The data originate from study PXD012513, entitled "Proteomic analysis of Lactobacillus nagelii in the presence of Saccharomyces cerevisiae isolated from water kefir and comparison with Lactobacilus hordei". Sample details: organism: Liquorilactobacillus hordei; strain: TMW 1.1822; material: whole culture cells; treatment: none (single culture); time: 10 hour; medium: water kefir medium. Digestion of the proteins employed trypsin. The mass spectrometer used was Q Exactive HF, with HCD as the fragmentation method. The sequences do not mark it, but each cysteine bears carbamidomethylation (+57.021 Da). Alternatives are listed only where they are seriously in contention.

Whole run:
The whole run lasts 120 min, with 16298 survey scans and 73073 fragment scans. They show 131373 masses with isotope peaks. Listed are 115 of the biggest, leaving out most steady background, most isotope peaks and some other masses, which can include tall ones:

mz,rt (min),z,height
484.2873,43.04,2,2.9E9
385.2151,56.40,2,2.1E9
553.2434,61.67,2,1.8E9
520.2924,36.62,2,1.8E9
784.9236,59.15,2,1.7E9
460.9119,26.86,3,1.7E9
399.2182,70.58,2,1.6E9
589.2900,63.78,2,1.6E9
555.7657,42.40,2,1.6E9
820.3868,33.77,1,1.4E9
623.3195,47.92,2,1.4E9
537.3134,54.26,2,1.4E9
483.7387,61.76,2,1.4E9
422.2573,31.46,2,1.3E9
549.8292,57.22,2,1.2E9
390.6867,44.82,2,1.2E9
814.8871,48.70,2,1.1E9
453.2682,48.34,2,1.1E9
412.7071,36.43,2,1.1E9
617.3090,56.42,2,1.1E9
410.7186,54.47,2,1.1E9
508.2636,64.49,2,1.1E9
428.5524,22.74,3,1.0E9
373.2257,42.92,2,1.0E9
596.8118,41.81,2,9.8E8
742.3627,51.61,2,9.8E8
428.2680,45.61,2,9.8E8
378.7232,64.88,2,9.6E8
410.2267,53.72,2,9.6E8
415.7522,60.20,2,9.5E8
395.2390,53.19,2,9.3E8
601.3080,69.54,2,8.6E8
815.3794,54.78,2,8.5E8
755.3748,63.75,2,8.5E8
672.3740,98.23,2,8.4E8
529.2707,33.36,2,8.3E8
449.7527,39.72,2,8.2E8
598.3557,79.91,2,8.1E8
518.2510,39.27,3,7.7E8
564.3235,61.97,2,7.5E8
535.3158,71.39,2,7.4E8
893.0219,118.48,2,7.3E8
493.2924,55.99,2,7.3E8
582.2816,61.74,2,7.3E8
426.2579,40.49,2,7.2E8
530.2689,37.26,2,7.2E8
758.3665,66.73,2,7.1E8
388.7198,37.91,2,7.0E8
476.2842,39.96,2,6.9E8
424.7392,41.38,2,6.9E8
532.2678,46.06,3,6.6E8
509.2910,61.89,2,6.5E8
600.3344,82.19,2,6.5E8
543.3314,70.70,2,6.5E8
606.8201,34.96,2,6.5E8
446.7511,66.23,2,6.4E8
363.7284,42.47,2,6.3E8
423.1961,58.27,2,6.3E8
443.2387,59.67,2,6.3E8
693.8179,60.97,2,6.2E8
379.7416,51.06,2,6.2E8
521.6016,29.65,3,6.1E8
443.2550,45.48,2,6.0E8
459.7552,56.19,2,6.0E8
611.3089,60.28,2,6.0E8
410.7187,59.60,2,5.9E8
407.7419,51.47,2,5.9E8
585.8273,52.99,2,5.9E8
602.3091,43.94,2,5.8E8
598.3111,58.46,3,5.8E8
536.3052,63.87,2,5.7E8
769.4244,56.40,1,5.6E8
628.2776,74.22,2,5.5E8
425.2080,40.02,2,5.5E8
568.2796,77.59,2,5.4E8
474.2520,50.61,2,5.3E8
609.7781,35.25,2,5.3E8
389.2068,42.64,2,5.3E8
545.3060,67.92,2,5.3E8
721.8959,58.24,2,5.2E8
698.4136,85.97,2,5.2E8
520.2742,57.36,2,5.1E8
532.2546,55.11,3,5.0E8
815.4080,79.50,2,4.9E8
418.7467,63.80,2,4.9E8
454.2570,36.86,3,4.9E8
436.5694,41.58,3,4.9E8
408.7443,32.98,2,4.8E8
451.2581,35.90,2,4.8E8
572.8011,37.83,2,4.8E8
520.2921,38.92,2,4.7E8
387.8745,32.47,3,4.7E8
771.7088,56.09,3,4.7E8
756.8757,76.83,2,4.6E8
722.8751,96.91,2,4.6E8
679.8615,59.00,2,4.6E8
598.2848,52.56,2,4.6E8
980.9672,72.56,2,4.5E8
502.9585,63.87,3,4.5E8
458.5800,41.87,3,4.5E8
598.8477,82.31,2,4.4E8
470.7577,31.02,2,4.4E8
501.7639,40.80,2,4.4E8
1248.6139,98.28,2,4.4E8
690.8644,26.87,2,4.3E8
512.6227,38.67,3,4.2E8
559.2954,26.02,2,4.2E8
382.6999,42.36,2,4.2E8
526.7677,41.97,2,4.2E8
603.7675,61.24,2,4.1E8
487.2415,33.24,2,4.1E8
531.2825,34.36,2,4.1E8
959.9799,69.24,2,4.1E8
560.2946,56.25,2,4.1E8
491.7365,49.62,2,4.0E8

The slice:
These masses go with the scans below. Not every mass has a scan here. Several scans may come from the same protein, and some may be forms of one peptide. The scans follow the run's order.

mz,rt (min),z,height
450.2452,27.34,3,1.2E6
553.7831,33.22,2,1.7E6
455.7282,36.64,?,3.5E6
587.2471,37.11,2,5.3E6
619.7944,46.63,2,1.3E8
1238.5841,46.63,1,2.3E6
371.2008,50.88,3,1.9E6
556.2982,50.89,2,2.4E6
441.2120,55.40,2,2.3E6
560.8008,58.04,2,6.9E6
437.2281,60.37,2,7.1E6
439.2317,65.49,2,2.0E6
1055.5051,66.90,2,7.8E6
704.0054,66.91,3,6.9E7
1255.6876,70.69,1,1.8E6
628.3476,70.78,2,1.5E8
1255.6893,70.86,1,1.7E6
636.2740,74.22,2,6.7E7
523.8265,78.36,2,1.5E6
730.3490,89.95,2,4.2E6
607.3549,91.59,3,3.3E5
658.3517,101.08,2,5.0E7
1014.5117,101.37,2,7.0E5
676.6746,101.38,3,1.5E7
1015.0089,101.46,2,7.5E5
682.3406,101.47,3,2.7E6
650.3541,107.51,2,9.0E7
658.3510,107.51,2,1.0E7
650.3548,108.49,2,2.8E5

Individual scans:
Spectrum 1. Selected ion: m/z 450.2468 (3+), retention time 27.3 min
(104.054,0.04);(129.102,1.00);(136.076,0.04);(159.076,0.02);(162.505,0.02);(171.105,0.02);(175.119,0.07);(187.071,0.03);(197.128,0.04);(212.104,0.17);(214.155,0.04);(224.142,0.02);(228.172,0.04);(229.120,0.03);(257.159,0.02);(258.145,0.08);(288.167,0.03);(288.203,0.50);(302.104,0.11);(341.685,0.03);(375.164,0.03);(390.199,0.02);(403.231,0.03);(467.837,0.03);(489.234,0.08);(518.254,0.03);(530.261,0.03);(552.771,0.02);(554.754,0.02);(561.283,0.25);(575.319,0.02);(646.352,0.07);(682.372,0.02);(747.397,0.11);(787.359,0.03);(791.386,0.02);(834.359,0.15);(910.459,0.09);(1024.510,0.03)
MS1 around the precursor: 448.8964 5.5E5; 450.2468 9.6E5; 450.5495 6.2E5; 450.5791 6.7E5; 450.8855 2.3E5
Peptide call: VKPNYTKDDIR (almost certain)
Source protein: Glutamine synthetase (BSQ49_07685, A0A3Q8CEV0, Liquorilactobacillus hordei)
Fragment ions:
y(1) +R: 175.119
y(2) +I: 288.203
y(3) +D: 403.231
y(4) +D: 518.254
y(5) +K: 646.352
y(6) +T: 747.397
y(7) +Y: 910.459
y(8) +N: 1024.510
y(9)^2 +P: 561.283
b(2) +VK: 228.172
y(9)-NH3^2: 552.771
internal PNY: 375.164
immonium Y: 136.076

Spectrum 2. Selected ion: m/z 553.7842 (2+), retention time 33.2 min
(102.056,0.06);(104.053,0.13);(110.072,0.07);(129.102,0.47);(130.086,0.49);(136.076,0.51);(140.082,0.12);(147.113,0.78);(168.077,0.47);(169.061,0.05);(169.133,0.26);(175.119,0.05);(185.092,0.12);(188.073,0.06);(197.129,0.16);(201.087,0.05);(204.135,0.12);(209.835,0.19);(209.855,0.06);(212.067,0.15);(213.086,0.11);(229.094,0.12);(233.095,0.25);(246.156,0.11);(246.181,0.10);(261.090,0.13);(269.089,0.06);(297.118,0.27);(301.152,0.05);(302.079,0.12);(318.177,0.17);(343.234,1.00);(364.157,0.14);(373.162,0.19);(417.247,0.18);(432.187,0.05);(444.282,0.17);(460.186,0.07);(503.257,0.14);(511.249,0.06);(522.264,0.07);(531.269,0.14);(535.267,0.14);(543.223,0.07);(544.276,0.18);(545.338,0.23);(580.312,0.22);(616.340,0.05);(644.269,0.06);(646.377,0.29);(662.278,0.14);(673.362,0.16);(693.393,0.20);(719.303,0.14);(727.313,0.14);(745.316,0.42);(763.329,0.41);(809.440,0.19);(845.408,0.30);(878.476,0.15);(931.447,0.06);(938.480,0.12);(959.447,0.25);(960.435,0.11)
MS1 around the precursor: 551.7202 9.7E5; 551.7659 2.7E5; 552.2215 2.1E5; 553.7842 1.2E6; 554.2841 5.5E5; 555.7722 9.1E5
Peptide call: NNGQLYVNGK (almost certain)
Source protein: Signal peptidase I (BSQ49_06195, A0A3Q8C9M0, Liquorilactobacillus hordei)
Fragment ions:
y(1) +K: 147.113
y(2) +G: 204.135
y(3) +N: 318.177
y(4) +V: 417.247
y(5) +Y: 580.312
y(6) +L: 693.393
y(8) +GQ: 878.476
b(2) +NN: 229.094
y(1)-H2O: 129.102
y(1)-NH3: 130.086
y(3)-NH3: 301.152
b(2)-NH3: 212.067
b(3)-NH3: 269.089
immonium Y: 136.076
Apparently also in the isolation window: MEGDGIQEAR, 2+, precursor 553.25. Ions: y(1) 175.119, y(2) 246.156, b(2) 261.090, y(4) 503.257, y(5) 616.340, y(6) 673.362, y(8) 845.408

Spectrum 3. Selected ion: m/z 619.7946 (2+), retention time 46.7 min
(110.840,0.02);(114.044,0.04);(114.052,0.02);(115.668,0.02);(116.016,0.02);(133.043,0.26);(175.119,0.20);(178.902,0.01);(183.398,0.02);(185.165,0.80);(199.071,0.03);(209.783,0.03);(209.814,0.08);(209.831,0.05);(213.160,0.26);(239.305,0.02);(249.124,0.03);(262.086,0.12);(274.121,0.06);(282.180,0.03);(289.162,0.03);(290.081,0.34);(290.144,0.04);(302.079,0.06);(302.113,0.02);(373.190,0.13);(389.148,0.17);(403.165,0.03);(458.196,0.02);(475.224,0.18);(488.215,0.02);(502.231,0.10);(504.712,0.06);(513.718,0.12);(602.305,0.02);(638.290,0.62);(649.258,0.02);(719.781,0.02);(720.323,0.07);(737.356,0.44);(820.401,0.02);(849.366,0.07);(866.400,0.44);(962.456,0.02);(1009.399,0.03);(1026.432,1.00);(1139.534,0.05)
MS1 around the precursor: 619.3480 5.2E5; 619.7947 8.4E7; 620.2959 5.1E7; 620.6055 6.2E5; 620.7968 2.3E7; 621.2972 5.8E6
Peptide call: VICEVYNADR (almost certain)
Source protein: Glutamine synthetase (BSQ49_07685, A0A3Q8CEV0, Liquorilactobacillus hordei)
Fragment ions:
y(1) +R: 175.119
y(2) +D: 290.144
y(4) +NA: 475.224
y(5) +Y: 638.290
y(6) +V: 737.356
y(7) +E: 866.400
y(8) +C: 1026.432
y(8)^2: 513.718
b(2) +VI: 213.160
b(3) +C: 373.190
b(4) +E: 502.231
y(4)-NH3: 458.196
y(6)-NH3: 720.323
y(7)-NH3: 849.366
y(8)-NH3: 1009.399
y(8)-H2O^2: 504.712
a(2): 185.165
internal CE-CO: 262.086
internal IC: 274.121
internal CE: 290.081
internal CEV: 389.148
internal ICE: 403.165
immonium C(cam): 133.043

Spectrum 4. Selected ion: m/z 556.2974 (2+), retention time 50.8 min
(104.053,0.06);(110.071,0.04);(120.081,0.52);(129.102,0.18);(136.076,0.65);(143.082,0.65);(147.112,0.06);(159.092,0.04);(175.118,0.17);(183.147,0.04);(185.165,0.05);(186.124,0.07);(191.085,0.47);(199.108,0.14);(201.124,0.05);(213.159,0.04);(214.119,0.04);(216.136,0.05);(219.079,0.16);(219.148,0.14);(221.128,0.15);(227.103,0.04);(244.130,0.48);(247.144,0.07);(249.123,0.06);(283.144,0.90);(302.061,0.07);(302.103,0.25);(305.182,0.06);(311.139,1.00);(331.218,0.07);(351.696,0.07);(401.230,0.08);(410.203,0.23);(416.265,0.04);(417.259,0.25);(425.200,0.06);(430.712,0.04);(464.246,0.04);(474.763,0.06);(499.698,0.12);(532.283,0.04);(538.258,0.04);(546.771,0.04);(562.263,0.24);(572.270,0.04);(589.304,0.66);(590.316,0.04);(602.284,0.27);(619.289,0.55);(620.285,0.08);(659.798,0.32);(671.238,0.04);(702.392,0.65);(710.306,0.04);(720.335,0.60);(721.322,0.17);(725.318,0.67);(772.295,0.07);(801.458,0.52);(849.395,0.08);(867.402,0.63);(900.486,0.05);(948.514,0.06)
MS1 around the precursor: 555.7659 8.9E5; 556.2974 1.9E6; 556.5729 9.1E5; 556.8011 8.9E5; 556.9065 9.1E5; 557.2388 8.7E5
Peptide call: YFVLGDNRK (almost certain)
Source protein: Signal peptidase I (BSQ49_06195, A0A3Q8C9M0, Liquorilactobacillus hordei)
Fragment ions:
y(1) +K: 147.112
y(3) +NR: 417.259
y(4) +D: 532.283
y(5) +G: 589.304
y(6) +L: 702.392
y(6)^2: 351.696
y(7) +V: 801.458
y(7)^2: 401.230
y(8) +F: 948.514
y(8)^2: 474.763
b(2) +YF: 311.139
b(3) +V: 410.203
y(1)-H2O: 129.102
y(5)-NH3: 572.270
a(2): 283.144
internal VL-CO: 185.165
internal VL: 213.159
internal FV-CO: 219.148
internal FV: 247.144
immonium F: 120.081
immonium Y: 136.076

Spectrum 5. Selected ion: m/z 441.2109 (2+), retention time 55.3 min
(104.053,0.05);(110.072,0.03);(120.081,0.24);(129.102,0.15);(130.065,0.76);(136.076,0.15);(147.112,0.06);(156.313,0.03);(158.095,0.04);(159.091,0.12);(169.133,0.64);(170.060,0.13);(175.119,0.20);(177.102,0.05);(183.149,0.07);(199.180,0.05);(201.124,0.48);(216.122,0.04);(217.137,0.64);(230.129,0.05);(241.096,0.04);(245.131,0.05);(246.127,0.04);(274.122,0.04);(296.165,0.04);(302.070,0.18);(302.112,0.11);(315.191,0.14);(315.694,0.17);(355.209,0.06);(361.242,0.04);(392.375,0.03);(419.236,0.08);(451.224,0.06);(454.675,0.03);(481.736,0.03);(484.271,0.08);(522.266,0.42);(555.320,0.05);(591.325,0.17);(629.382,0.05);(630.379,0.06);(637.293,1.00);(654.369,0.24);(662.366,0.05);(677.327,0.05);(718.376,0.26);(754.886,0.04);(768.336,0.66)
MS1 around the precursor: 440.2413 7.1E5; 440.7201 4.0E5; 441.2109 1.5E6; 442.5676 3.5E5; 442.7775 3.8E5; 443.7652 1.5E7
Peptide call: IMDAFER (highly likely)
Source protein: phosphoenolpyruvate--glycerone phosphotransferase (BSQ49_10415, A0A3Q8CAJ0, Liquorilactobacillus hordei)
Fragment ions:
y(1) +R: 175.119
y(3) +FE: 451.224
y(4) +A: 522.266
y(5) +D: 637.293
y(6) +M: 768.336
b(2) +IM: 245.131
y(1)-NH3: 158.095
a(2): 217.137
immonium M: 104.053
immonium F: 120.081

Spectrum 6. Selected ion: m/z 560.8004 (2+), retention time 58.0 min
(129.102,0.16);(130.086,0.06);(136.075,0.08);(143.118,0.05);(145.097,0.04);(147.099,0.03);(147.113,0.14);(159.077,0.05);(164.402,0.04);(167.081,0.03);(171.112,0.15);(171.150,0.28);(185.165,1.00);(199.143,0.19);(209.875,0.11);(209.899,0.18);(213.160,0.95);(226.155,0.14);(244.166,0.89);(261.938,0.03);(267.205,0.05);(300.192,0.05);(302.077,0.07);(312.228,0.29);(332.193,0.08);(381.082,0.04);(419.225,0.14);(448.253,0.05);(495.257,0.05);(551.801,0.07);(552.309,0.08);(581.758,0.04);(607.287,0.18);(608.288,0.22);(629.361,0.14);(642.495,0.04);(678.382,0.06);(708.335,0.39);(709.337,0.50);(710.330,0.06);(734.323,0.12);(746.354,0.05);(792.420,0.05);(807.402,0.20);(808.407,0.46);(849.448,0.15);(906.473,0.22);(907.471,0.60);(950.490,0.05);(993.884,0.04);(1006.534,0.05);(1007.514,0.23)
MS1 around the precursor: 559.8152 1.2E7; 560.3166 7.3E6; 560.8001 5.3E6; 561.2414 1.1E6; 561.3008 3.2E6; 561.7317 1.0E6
Peptide call: LGTGNSFTVPK (almost certain)
Source protein: Signal peptidase I (BSQ49_06195, A0A3Q8C9M0, Liquorilactobacillus hordei)
Fragment ions:
y(1) +K: 147.113
y(2) +P: 244.166
y(6): 678.382
y(7) +N: 792.420
y(8) +G: 849.448
y(9) +T: 950.490
y(10) +G: 1007.514
b(2) +LG: 171.112
y(1)-H2O: 129.102
y(1)-NH3: 130.086
y(2)-H2O: 226.155
y(10)-H2O^2: 495.257
a(2): 143.118
parent-H2O^2: 551.801
Apparently also in the isolation window: LVVVTGMSGAGK, 2+, precursor 559.81. Ions: b(2) 213.160, b(3) 312.228, y(4) 332.193, y(5) 419.225, y(7) 607.287, y(8) 708.335, y(9) 807.402, y(10) 906.473

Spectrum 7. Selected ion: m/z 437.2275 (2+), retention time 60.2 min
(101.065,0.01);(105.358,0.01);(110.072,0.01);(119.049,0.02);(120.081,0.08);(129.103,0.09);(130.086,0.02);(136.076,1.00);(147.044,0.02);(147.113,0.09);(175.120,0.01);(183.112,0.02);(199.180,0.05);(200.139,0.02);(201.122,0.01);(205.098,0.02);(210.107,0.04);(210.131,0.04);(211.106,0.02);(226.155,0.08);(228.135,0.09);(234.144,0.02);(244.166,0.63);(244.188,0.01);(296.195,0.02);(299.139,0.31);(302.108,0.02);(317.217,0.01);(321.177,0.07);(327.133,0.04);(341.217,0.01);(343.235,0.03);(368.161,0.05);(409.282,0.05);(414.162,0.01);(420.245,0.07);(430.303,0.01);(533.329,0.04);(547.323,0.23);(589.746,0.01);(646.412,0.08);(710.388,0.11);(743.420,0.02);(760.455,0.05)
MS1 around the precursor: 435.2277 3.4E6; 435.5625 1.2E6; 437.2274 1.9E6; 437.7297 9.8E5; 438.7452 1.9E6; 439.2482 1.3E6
Peptide call: YYGFVPK (almost certain)
Source protein: Signal peptidase I (BSQ49_06195, A0A3Q8C9M0, Liquorilactobacillus hordei)
Fragment ions:
y(1) +K: 147.113
y(2) +P: 244.166
y(3) +V: 343.235
y(5) +GF: 547.323
y(6) +Y: 710.388
b(2) +YY: 327.133
y(1)-H2O: 129.103
y(1)-NH3: 130.086
y(2)-H2O: 226.155
a(2): 299.139
internal GF: 205.098
internal YGF: 368.161
immonium F: 120.081
immonium Y: 136.076
Apparently also in the isolation window: INLIVSSK, 2+, precursor 437.27. Ions: b(2) 228.135, y(2) 234.144, y(3) 321.177, b(3) 341.217, y(4) 420.245, y(5) 533.329, y(6) 646.412, y(7) 760.455

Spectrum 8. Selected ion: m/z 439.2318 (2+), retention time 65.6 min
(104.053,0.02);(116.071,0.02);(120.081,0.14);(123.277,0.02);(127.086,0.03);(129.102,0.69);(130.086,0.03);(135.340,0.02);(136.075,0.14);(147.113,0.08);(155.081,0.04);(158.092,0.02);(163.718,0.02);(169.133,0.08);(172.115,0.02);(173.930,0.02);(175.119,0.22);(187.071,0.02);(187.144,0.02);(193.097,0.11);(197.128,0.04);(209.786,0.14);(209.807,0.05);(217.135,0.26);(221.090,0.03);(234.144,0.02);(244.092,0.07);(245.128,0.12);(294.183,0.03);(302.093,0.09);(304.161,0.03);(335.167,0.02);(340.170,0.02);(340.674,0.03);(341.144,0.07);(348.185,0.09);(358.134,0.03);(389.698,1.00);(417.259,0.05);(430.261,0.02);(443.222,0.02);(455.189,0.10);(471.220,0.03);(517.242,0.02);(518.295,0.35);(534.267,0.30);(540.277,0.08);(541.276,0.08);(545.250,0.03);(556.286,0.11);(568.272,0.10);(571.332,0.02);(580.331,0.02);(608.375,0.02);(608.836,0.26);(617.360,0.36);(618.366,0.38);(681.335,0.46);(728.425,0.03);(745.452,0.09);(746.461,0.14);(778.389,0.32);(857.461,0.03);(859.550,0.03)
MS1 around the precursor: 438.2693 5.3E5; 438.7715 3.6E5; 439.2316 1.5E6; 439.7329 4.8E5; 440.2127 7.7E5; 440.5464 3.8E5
Peptide call: VPFWNSK (almost certain)
Source protein: Signal peptidase I (BSQ49_06195, A0A3Q8C9M0, Liquorilactobacillus hordei)
Fragment ions:
y(1) +K: 147.113
y(2) +S: 234.144
y(3) +N: 348.185
y(4) +W: 534.267
y(5) +F: 681.335
y(6) +P: 778.389
y(6)^2: 389.698
b(2) +VP: 197.128
y(1)-H2O: 129.102
y(1)-NH3: 130.086
y(4)-NH3: 517.242
a(2): 169.133
internal PFWN: 545.250
immonium F: 120.081

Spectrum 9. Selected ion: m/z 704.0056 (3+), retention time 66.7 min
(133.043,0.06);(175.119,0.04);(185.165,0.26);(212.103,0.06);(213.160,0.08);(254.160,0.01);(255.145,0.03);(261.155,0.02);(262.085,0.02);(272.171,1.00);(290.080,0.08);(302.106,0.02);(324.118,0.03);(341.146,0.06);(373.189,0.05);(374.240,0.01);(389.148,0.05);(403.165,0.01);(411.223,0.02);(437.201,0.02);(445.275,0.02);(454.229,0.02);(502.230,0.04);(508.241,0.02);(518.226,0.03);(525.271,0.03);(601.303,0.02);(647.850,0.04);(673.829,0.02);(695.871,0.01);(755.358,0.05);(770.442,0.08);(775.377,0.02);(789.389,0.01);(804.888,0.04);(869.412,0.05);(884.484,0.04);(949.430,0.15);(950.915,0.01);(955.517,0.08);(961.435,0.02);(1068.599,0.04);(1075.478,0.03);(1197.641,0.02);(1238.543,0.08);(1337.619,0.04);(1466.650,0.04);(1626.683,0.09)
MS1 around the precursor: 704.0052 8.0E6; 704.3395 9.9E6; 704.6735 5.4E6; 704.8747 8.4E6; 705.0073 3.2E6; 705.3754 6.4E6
Compared with scan 3, the neutral mass is about 871.42 Da heavier. Recurring here: that scan's b(2), b(3), b(4) and y(1).
Peptide call: VICEVYNADRTPFTGDPR (almost certain)
Source protein: Glutamine synthetase (BSQ49_07685, A0A3Q8CEV0, Liquorilactobacillus hordei)
Fragment ions:
y(1) +R: 175.119
y(2) +P: 272.171
y(7): 789.389
y(12)^2: 673.829
y(13)^2 +Y: 755.358
y(14)^2 +V: 804.888
y(15)^2 +E: 869.412
b(2) +VI: 213.160
b(3) +C: 373.189
b(4) +E: 502.230
b(5) +V: 601.303
y(2)-H2O: 254.160
y(2)-NH3: 255.145
a(2): 185.165
internal CE-CO: 262.085
internal CE: 290.080
internal CEV: 389.148
internal ICE: 403.165
internal PFTGD: 518.226
immonium C(cam): 133.043

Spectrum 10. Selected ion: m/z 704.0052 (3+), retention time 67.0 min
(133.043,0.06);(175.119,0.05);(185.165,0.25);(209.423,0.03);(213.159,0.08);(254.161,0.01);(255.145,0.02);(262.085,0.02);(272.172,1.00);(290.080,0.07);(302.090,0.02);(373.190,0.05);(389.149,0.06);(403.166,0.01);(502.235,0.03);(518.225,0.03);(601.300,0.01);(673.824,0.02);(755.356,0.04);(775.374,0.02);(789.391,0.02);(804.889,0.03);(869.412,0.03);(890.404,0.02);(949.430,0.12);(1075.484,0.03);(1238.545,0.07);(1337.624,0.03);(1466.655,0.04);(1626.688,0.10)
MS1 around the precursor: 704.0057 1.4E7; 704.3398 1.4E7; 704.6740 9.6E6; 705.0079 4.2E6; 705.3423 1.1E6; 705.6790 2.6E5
Same precursor as scan 9 and at about the same time. The peaks in common include that scan's b(5), y(1), y(2), y(7), y(12)^2, y(13)^2, y(14)^2 and y(15)^2.
Peptide call: VICEVYNADRTPFTGDPR (almost certain)
Source protein: Glutamine synthetase (BSQ49_07685, A0A3Q8CEV0, Liquorilactobacillus hordei)
Fragment ions:
y(1) +R: 175.119
y(2) +P: 272.172
y(7): 789.391
y(12)^2: 673.824
y(13)^2 +Y: 755.356
y(14)^2 +V: 804.889
y(15)^2 +E: 869.412
b(2) +VI: 213.159
b(3) +C: 373.190
b(4) +E: 502.235
b(5) +V: 601.300
y(2)-H2O: 254.161
y(2)-NH3: 255.145
a(2): 185.165
internal CE-CO: 262.085
internal CE: 290.080
internal CEV: 389.149
internal ICE: 403.166
internal PFTGD: 518.225
immonium C(cam): 133.043

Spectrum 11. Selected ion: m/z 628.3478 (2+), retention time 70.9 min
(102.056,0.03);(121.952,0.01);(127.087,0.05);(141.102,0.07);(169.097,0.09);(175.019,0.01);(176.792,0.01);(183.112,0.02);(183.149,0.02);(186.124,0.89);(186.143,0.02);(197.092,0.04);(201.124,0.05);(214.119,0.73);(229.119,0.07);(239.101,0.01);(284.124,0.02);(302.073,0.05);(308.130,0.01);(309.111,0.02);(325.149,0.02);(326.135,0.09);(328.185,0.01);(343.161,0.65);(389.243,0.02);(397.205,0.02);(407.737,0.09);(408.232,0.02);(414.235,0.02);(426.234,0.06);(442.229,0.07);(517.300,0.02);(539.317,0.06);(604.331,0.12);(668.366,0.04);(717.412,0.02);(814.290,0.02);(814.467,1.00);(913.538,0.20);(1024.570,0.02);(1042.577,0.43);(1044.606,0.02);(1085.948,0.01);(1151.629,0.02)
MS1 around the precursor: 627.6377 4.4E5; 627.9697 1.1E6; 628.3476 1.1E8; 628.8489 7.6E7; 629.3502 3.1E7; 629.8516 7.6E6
Peptide call: NVEVPISQLEK (almost certain)
Source protein: Glutamine synthetase (BSQ49_07685, A0A3Q8CEV0, Liquorilactobacillus hordei)
Fragment ions:
y(3) +LEK: 389.243
y(4) +Q: 517.300
y(5) +S: 604.331
y(6) +I: 717.412
y(7) +P: 814.467
y(7)^2: 407.737
y(8) +V: 913.538
y(9) +E: 1042.577
b(2) +NV: 214.119
b(3) +E: 343.161
b(4) +V: 442.229
y(9)-H2O: 1024.570
b(2)-NH3: 197.092
b(3)-H2O: 325.149
b(3)-NH3: 326.135
a(2): 186.124
a(4): 414.235
internal IS-H2O: 183.112
internal IS: 201.124
internal VE: 229.119
internal VEV: 328.185
internal PISQ: 426.234
internal PISQL: 539.317
internal PISQLE: 668.366
immonium E: 102.056

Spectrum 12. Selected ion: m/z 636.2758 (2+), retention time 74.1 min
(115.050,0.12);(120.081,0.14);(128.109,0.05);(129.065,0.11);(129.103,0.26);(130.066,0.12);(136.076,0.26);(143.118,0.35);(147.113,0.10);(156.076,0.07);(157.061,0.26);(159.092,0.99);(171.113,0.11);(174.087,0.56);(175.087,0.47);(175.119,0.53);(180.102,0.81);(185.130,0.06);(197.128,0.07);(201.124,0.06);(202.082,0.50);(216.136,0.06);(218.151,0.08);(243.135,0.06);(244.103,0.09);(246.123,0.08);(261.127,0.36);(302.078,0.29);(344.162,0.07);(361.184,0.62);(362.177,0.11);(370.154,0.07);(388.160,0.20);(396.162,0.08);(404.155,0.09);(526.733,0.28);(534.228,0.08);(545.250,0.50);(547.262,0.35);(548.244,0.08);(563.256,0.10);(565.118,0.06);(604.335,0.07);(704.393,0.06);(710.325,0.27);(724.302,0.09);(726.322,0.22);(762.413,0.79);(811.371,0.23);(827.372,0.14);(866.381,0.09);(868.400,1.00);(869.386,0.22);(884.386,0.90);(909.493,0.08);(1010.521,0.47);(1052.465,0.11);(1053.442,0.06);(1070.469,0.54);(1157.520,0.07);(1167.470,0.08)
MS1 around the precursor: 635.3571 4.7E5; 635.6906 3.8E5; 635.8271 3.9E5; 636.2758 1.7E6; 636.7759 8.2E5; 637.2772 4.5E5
Peptide call: no confident match

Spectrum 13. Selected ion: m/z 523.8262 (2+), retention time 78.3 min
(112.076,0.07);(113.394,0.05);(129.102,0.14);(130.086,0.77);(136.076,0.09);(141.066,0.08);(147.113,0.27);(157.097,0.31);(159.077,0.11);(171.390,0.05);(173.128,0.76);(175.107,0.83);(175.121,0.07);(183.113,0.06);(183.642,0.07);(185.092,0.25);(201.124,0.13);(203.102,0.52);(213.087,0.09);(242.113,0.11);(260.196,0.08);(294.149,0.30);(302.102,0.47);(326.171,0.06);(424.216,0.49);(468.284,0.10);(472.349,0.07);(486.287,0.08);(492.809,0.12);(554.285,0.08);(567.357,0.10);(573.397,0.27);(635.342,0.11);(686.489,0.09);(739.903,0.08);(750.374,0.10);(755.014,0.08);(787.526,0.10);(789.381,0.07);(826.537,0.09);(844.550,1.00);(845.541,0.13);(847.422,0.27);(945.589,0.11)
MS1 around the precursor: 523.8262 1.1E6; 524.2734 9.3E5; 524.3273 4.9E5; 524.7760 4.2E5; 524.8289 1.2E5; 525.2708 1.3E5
Peptide call: TTGTLTLVLK (almost certain)
Source protein: Signal peptidase I (BSQ49_06195, A0A3Q8C9M0, Liquorilactobacillus hordei)
Fragment ions:
y(1) +K: 147.113
y(2) +L: 260.196
y(4) +LV: 472.349
y(5) +T: 573.397
y(7) +TL: 787.526
y(8) +G: 844.550
y(9) +T: 945.589
b(2) +TT: 203.102
y(1)-H2O: 129.102
y(1)-NH3: 130.086
y(8)-H2O: 826.537
b(2)-H2O: 185.092
b(3)-H2O: 242.113
a(2): 175.107
internal TG-H2O: 141.066
internal TG: 159.077

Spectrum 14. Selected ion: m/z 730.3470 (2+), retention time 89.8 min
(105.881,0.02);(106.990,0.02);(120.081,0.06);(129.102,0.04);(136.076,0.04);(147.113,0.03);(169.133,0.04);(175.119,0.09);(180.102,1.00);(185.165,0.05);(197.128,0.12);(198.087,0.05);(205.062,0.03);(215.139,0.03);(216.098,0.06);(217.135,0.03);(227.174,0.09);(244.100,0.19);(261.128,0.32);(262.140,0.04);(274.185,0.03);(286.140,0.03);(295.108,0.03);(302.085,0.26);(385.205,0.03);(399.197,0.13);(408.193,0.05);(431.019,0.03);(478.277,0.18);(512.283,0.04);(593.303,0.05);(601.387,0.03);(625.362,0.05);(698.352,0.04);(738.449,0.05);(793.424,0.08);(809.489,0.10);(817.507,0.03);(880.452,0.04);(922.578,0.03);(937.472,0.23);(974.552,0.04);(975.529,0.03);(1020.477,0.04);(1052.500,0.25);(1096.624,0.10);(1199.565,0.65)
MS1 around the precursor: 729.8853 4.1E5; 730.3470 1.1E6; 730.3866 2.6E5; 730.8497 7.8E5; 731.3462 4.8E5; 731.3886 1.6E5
Peptide call: LM(+15.99)FDGSSIDGFVR (almost certain)
Source protein: Glutamine synthetase (BSQ49_07685, A0A3Q8CEV0, Liquorilactobacillus hordei)
Fragment ions:
y(1) +R: 175.119
y(2) +V: 274.185
y(4) +GF: 478.277
y(5) +D: 593.303
y(7) +SI: 793.424
y(8) +S: 880.452
y(9) +G: 937.472
y(10) +D: 1052.500
y(11) +F: 1199.565
b(2) +LM(+15.99): 261.128
b(3) +F: 408.193
b(2)-CH4SO: 197.128
parent-CH4SO^2: 698.352
internal IDG: 286.140
internal M(+15.99)F: 295.108
immonium F: 120.081

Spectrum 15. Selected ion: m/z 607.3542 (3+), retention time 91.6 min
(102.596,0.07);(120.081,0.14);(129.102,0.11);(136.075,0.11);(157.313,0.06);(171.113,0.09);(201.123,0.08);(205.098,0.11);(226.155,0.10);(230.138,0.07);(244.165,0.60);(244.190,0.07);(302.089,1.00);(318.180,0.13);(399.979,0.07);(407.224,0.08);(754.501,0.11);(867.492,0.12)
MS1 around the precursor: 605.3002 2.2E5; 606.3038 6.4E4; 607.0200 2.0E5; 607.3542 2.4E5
Peptide call: FGIVIVSHVPEVAAGVPK at M+1 (about even)
Source protein: phosphoenolpyruvate--glycerone phosphotransferase (BSQ49_10415, A0A3Q8CAJ0, Liquorilactobacillus hordei), if the peptide is right
Fragment ions:
y(2) +PK: 244.165
y(9): 867.492
b(2) +FG: 205.098
b(3) +I: 318.180
y(1)-H2O: 129.102
y(2)-H2O: 226.155
immonium F: 120.081

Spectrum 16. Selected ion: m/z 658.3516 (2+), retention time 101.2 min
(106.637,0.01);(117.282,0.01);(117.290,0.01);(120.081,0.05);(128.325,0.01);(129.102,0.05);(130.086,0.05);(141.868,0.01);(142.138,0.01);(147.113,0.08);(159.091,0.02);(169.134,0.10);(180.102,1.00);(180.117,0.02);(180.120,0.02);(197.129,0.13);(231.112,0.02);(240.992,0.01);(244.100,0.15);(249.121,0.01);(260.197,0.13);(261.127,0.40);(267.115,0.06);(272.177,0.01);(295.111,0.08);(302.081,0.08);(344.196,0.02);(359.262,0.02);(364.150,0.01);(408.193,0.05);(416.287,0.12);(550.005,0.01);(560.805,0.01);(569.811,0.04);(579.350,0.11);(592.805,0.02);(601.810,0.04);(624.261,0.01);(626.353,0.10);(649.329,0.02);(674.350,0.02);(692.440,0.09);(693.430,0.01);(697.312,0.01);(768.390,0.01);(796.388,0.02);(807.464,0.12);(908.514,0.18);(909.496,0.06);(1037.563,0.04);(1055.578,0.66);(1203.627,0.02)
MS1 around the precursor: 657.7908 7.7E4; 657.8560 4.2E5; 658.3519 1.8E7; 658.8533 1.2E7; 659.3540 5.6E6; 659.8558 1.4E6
Peptide call: LM(+15.99)FTDLYGVIK (almost certain)
Source protein: Glutamine synthetase (BSQ49_07685, A0A3Q8CEV0, Liquorilactobacillus hordei)
Fragment ions:
y(1) +K: 147.113
y(2) +I: 260.197
y(3) +V: 359.262
y(4) +G: 416.287
y(5) +Y: 579.350
y(6) +L: 692.440
y(7) +D: 807.464
y(8) +T: 908.514
y(9) +F: 1055.578
y(10)^2 +M(+15.99): 601.810
b(2) +LM(+15.99): 261.127
b(3) +F: 408.193
b(5) +TD: 624.261
y(1)-H2O: 129.102
y(1)-NH3: 130.086
y(9)-H2O: 1037.563
y(10)-CH4SO^2: 569.811
y(10)-H2O^2: 592.805
b(2)-CH4SO: 197.129
b(3)-CH4SO: 344.196
parent-CH4SO^2: 626.353
internal M(+15.99)F-CO: 267.115
internal M(+15.99)F: 295.111
internal FTD: 364.150
immonium F: 120.081

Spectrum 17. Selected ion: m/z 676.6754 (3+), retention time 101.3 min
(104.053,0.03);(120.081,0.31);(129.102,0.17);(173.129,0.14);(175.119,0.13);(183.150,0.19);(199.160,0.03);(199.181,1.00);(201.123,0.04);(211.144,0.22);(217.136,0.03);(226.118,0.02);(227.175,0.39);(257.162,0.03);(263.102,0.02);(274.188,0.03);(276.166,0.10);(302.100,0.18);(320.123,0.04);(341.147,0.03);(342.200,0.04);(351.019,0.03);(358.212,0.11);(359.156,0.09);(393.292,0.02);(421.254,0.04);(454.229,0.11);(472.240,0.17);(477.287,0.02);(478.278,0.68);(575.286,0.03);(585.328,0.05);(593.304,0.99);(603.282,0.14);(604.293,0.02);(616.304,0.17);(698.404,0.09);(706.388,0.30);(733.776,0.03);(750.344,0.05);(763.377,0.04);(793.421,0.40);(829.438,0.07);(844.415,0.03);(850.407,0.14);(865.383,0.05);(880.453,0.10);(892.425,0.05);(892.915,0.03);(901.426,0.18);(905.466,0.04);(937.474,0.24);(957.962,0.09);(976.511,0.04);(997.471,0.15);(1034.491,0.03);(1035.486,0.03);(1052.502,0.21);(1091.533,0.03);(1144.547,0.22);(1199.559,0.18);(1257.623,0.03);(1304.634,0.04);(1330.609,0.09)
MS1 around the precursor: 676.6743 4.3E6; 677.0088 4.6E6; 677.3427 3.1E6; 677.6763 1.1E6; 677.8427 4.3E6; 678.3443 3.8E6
Against scan 14, this peptide measures about 568.32 Da heavier. Shared peaks include scan 14's y(2), y(4), y(5), y(7), y(8), y(9), y(10) and y(11). Moved by the same mass: scan 14's b(3) to 976.511 (b(8) here).
Peptide call: LLDDKLMFDGSSIDGFVR (almost certain)
Source protein: Glutamine synthetase (BSQ49_07685, A0A3Q8CEV0, Liquorilactobacillus hordei)
Fragment ions:
y(1) +R: 175.119
y(2) +V: 274.188
y(3) +F: 421.254
y(4) +G: 478.278
y(5) +D: 593.304
y(6) +I: 706.388
y(7) +S: 793.421
y(8) +S: 880.453
y(9) +G: 937.474
y(10) +D: 1052.502
y(11) +F: 1199.559
y(12) +M: 1330.609
y(16)^2: 901.426
y(17)^2 +L: 957.962
b(2) +LL: 227.175
b(3) +D: 342.200
b(5) +DK: 585.328
b(6) +L: 698.404
b(8) +MF: 976.511
y(2)-NH3: 257.162
y(10)-H2O: 1034.491
y(16)-H2O^2: 892.425
y(16)-NH3^2: 892.915
a(2): 199.181
internal SI-CO: 173.129
internal SI: 201.123
internal FD: 263.102
internal FDG: 320.123
internal DDK: 359.156
internal LDDK: 472.240
immonium M: 104.053
immonium F: 120.081
y(10)-H2O isotope: 1035.486

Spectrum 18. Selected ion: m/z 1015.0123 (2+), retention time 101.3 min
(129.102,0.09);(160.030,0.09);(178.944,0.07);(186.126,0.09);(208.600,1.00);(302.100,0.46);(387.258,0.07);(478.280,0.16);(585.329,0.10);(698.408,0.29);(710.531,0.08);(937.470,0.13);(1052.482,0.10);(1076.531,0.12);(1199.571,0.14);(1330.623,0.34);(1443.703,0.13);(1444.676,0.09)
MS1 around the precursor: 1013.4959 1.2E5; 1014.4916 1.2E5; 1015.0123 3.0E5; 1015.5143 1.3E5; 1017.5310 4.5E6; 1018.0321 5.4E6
Peptide call: LLDDKLMFDGSSIDGFVR at M+1 (highly likely)
Source protein: Glutamine synthetase (BSQ49_07685, A0A3Q8CEV0, Liquorilactobacillus hordei)
Fragment ions:
y(4): 478.280
y(9): 937.470
y(10) +D: 1052.482
y(11) +F: 1199.571
y(12) +M: 1330.623
y(13) +L: 1443.703
b(5): 585.329
b(6) +L: 698.408

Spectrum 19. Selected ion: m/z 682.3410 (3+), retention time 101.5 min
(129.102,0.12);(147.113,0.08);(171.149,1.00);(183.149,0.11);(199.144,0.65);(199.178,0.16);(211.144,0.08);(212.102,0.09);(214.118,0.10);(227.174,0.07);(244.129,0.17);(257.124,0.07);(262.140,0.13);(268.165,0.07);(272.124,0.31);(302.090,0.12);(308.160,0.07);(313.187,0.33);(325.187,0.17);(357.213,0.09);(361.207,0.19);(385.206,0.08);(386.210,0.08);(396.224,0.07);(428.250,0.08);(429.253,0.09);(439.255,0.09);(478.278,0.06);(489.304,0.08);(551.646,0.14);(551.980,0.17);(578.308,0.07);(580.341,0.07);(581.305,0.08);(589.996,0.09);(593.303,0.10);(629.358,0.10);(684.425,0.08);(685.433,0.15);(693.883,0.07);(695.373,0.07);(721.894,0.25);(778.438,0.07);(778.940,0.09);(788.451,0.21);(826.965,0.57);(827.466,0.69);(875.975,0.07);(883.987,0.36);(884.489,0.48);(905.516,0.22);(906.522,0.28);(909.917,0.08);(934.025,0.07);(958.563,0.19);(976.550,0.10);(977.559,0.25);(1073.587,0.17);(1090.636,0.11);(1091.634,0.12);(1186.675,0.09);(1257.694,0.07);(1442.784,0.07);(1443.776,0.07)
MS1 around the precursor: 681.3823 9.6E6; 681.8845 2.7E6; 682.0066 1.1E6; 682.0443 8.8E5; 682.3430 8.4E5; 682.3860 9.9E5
Peptide call: LLDDKLM(+15.99)FDGSSIDGFVR at M+1 (about even)
Source protein: Glutamine synthetase (BSQ49_07685, A0A3Q8CEV0, Liquorilactobacillus hordei), if the peptide is right
Fragment ions:
y(4): 478.278
y(5) +D: 593.303
b(2) +LL: 227.174
a(2): 199.178

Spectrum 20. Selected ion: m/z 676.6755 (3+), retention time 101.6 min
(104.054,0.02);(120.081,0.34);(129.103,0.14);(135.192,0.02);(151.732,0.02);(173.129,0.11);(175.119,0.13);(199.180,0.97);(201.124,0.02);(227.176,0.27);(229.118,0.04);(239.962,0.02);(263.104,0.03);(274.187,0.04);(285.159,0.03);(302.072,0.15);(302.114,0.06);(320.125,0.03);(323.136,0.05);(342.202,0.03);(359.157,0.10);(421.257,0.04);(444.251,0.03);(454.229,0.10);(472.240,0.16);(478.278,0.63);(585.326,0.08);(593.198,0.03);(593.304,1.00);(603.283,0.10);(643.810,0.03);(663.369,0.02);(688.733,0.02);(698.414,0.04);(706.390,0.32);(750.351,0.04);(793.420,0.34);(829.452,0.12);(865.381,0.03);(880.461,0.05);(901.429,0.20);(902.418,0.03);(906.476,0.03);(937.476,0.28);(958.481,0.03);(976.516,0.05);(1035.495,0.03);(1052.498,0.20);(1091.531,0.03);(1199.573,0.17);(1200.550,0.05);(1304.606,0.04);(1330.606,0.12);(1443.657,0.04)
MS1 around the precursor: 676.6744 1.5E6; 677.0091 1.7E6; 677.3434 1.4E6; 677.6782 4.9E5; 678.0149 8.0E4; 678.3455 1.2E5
The same precursor as scan 17 and at about the same time. The peaks in common include scan 17's y(6), y(7), y(8), y(9), y(10), y(11), y(12) and y(16)^2.
Peptide call: LLDDKLMFDGSSIDGFVR (almost certain)
Source protein: Glutamine synthetase (BSQ49_07685, A0A3Q8CEV0, Liquorilactobacillus hordei)
Fragment ions:
y(1) +R: 175.119
y(2) +V: 274.187
y(3) +F: 421.257
y(4) +G: 478.278
y(5) +D: 593.304
y(6) +I: 706.390
y(7) +S: 793.420
y(8) +S: 880.461
y(9) +G: 937.476
y(10) +D: 1052.498
y(11) +F: 1199.573
y(12) +M: 1330.606
y(16)^2: 901.429
b(2) +LL: 227.176
b(3) +D: 342.202
b(5) +DK: 585.326
b(6) +L: 698.414
b(7) +M: 829.452
b(8) +F: 976.516
b(9) +D: 1091.531
b(12)-H2O: 1304.606
a(2): 199.180
internal SI-CO: 173.129
internal SI: 201.124
internal LD: 229.118
internal FD: 263.104
internal FDG: 320.125
internal DDK: 359.157
internal LDDK: 472.240
immonium M: 104.054
immonium F: 120.081

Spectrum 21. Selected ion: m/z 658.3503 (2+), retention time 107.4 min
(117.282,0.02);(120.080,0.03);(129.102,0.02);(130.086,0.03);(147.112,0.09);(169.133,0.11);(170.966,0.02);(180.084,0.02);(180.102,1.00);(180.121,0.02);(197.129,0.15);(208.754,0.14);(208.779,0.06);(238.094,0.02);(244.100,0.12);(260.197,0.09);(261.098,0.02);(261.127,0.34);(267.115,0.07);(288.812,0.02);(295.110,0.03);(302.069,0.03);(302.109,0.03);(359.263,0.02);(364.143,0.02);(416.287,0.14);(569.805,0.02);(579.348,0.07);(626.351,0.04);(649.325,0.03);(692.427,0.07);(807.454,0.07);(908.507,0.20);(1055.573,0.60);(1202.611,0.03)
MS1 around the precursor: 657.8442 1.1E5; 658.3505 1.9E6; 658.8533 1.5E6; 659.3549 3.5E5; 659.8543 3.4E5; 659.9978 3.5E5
Same precursor as scan 16, but 6 min later. The peaks in common include scan 16's y(2), y(3), y(4), y(5), y(6), y(7), y(8) and y(9).
Peptide call: LM(+15.99)FTDLYGVIK (almost certain)
Source protein: Glutamine synthetase (BSQ49_07685, A0A3Q8CEV0, Liquorilactobacillus hordei)
Fragment ions:
y(1) +K: 147.112
y(2) +I: 260.197
y(3) +V: 359.263
y(4) +G: 416.287
y(5) +Y: 579.348
y(6) +L: 692.427
y(7) +D: 807.454
y(8) +T: 908.507
y(9) +F: 1055.573
y(10) +M(+15.99): 1202.611
b(2) +LM(+15.99): 261.127
y(1)-H2O: 129.102
y(1)-NH3: 130.086
b(2)-CH4SO: 197.129
parent-CH4SO^2: 626.351
internal M(+15.99)F-CO: 267.115
internal M(+15.99)F: 295.110
immonium F: 120.080

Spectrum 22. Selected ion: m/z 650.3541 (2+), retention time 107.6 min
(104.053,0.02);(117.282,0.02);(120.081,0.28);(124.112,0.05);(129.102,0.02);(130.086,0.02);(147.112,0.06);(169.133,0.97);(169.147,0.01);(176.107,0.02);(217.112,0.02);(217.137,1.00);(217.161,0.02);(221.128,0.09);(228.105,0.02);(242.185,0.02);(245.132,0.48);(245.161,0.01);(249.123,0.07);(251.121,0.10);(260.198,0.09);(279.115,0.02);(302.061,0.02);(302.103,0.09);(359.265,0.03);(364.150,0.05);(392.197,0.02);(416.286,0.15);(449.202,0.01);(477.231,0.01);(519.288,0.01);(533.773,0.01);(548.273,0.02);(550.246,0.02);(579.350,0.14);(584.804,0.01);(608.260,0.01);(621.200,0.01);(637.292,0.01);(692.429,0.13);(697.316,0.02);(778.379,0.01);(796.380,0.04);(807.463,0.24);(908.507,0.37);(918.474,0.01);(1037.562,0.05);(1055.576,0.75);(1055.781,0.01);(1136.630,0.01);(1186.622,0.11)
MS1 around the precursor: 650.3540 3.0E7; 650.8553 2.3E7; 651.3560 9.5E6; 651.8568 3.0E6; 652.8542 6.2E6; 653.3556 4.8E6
Relative to scan 21, the neutral mass is about 15.99 Da lighter. Recurring here: that scan's y(2), y(3), y(4), y(5), y(6), y(7), y(8) and y(9). Moved by the same mass: scan 21's b(2) to 245.132, y(10) to 1186.622.
Peptide call: LMFTDLYGVIK (almost certain)
Source protein: Glutamine synthetase (BSQ49_07685, A0A3Q8CEV0, Liquorilactobacillus hordei)
Fragment ions:
y(1) +K: 147.112
y(2) +I: 260.198
y(3) +V: 359.265
y(4) +G: 416.286
y(5) +Y: 579.350
y(6) +L: 692.429
y(7) +D: 807.463
y(8) +T: 908.507
y(9) +F: 1055.576
y(10) +M: 1186.622
b(2) +LM: 245.132
b(3) +F: 392.197
y(1)-H2O: 129.102
y(1)-NH3: 130.086
y(2)-H2O: 242.185
y(9)-H2O: 1037.562
y(9)-H2O^2: 519.288
y(10)-H2O^2: 584.804
a(2): 217.137
internal FT-CO: 221.128
internal FT: 249.123
internal MF-CO: 251.121
internal MF: 279.115
internal FTD: 364.150
internal DLYG: 449.202
internal FTDL: 477.231
immonium M: 104.053
immonium F: 120.081

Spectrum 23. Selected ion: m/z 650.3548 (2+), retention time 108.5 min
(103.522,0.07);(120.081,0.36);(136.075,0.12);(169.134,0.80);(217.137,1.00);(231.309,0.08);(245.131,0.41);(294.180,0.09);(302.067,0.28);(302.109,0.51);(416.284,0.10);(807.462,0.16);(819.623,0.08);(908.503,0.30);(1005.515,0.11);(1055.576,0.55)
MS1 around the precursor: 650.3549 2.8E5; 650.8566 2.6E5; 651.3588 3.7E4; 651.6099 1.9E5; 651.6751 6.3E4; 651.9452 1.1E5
Same precursor as scan 22. Shared peaks include scan 22's b(2), y(4), y(7), y(8) and y(9).
Peptide call: LMFTDLYGVIK (highly likely)
Source protein: Glutamine synthetase (BSQ49_07685, A0A3Q8CEV0, Liquorilactobacillus hordei)
Fragment ions:
y(4): 416.284
y(7) +DLY: 807.462
y(8) +T: 908.503
y(9) +F: 1055.576
b(2) +LM: 245.131
a(2): 217.137
immonium F: 120.081
immonium Y: 136.075

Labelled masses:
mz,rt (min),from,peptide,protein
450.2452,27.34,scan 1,VKPNYTKDDIR,Glutamine synthetase (A0A3Q8CEV0)
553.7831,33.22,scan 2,NNGQLYVNGK,Signal peptidase I (A0A3Q8C9M0)
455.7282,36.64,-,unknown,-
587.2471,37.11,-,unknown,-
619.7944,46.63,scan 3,VICEVYNADR,Glutamine synthetase (A0A3Q8CEV0)
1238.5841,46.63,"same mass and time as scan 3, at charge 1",VICEVYNADR,Glutamine synthetase (A0A3Q8CEV0)
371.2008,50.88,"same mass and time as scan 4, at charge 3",YFVLGDNRK,Signal peptidase I (A0A3Q8C9M0)
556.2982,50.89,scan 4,YFVLGDNRK,Signal peptidase I (A0A3Q8C9M0)
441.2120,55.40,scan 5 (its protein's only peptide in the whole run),IMDAFER,phosphoenolpyruvate--glycerone phosphotransferase (A0A3Q8CAJ0) (rests on one peptide)
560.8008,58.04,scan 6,LGTGNSFTVPK,Signal peptidase I (A0A3Q8C9M0)
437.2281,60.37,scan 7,YYGFVPK,Signal peptidase I (A0A3Q8C9M0)
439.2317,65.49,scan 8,VPFWNSK,Signal peptidase I (A0A3Q8C9M0)
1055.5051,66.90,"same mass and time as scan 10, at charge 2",VICEVYNADRTPFTGDPR,Glutamine synthetase (A0A3Q8CEV0)
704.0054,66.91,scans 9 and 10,VICEVYNADRTPFTGDPR,Glutamine synthetase (A0A3Q8CEV0)
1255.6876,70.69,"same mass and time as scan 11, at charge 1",NVEVPISQLEK,Glutamine synthetase (A0A3Q8CEV0)
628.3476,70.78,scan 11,NVEVPISQLEK,Glutamine synthetase (A0A3Q8CEV0)
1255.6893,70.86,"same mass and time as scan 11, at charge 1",NVEVPISQLEK,Glutamine synthetase (A0A3Q8CEV0)
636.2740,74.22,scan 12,unknown,-
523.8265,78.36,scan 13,TTGTLTLVLK,Signal peptidase I (A0A3Q8C9M0)
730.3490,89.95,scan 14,LM(+15.99)FDGSSIDGFVR,Glutamine synthetase (A0A3Q8CEV0)
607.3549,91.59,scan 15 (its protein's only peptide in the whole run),FGIVIVSHVPEVAAGVPK at M+1 (uncertain),"phosphoenolpyruvate--glycerone phosphotransferase (A0A3Q8CAJ0), if the peptide is right (rests on one peptide)"
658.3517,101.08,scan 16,LM(+15.99)FTDLYGVIK,Glutamine synthetase (A0A3Q8CEV0)
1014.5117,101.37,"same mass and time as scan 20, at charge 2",LLDDKLMFDGSSIDGFVR,Glutamine synthetase (A0A3Q8CEV0)
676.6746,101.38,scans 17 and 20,LLDDKLMFDGSSIDGFVR,Glutamine synthetase (A0A3Q8CEV0)
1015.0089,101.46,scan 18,LLDDKLMFDGSSIDGFVR at M+1,Glutamine synthetase (A0A3Q8CEV0)
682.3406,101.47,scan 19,LLDDKLM(+15.99)FDGSSIDGFVR at M+1 (uncertain),"Glutamine synthetase (A0A3Q8CEV0), if the peptide is right"
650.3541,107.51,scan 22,LMFTDLYGVIK,Glutamine synthetase (A0A3Q8CEV0)
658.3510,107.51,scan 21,LM(+15.99)FTDLYGVIK,Glutamine synthetase (A0A3Q8CEV0)
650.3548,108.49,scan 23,LMFTDLYGVIK,Glutamine synthetase (A0A3Q8CEV0)

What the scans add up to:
- Scans 1, 3, 9, 10, 11, 14, 16, 17, 18, 20, 21, 22 and 23: 7 peptides of Glutamine synthetase (BSQ49_07685, A0A3Q8CEV0, Liquorilactobacillus hordei). These scans cover residues 2-12, 25-64 and 94-111 of its 447 residues. Scan 19 may belong here too.
- Scans 2, 4, 6, 7, 8 and 13: 6 peptides of Signal peptidase I (BSQ49_06195, A0A3Q8C9M0, Liquorilactobacillus hordei). These scans cover residues 99-108, 121-130, 137-147, 150-158, 165-171 and 180-186 of its 196 residues.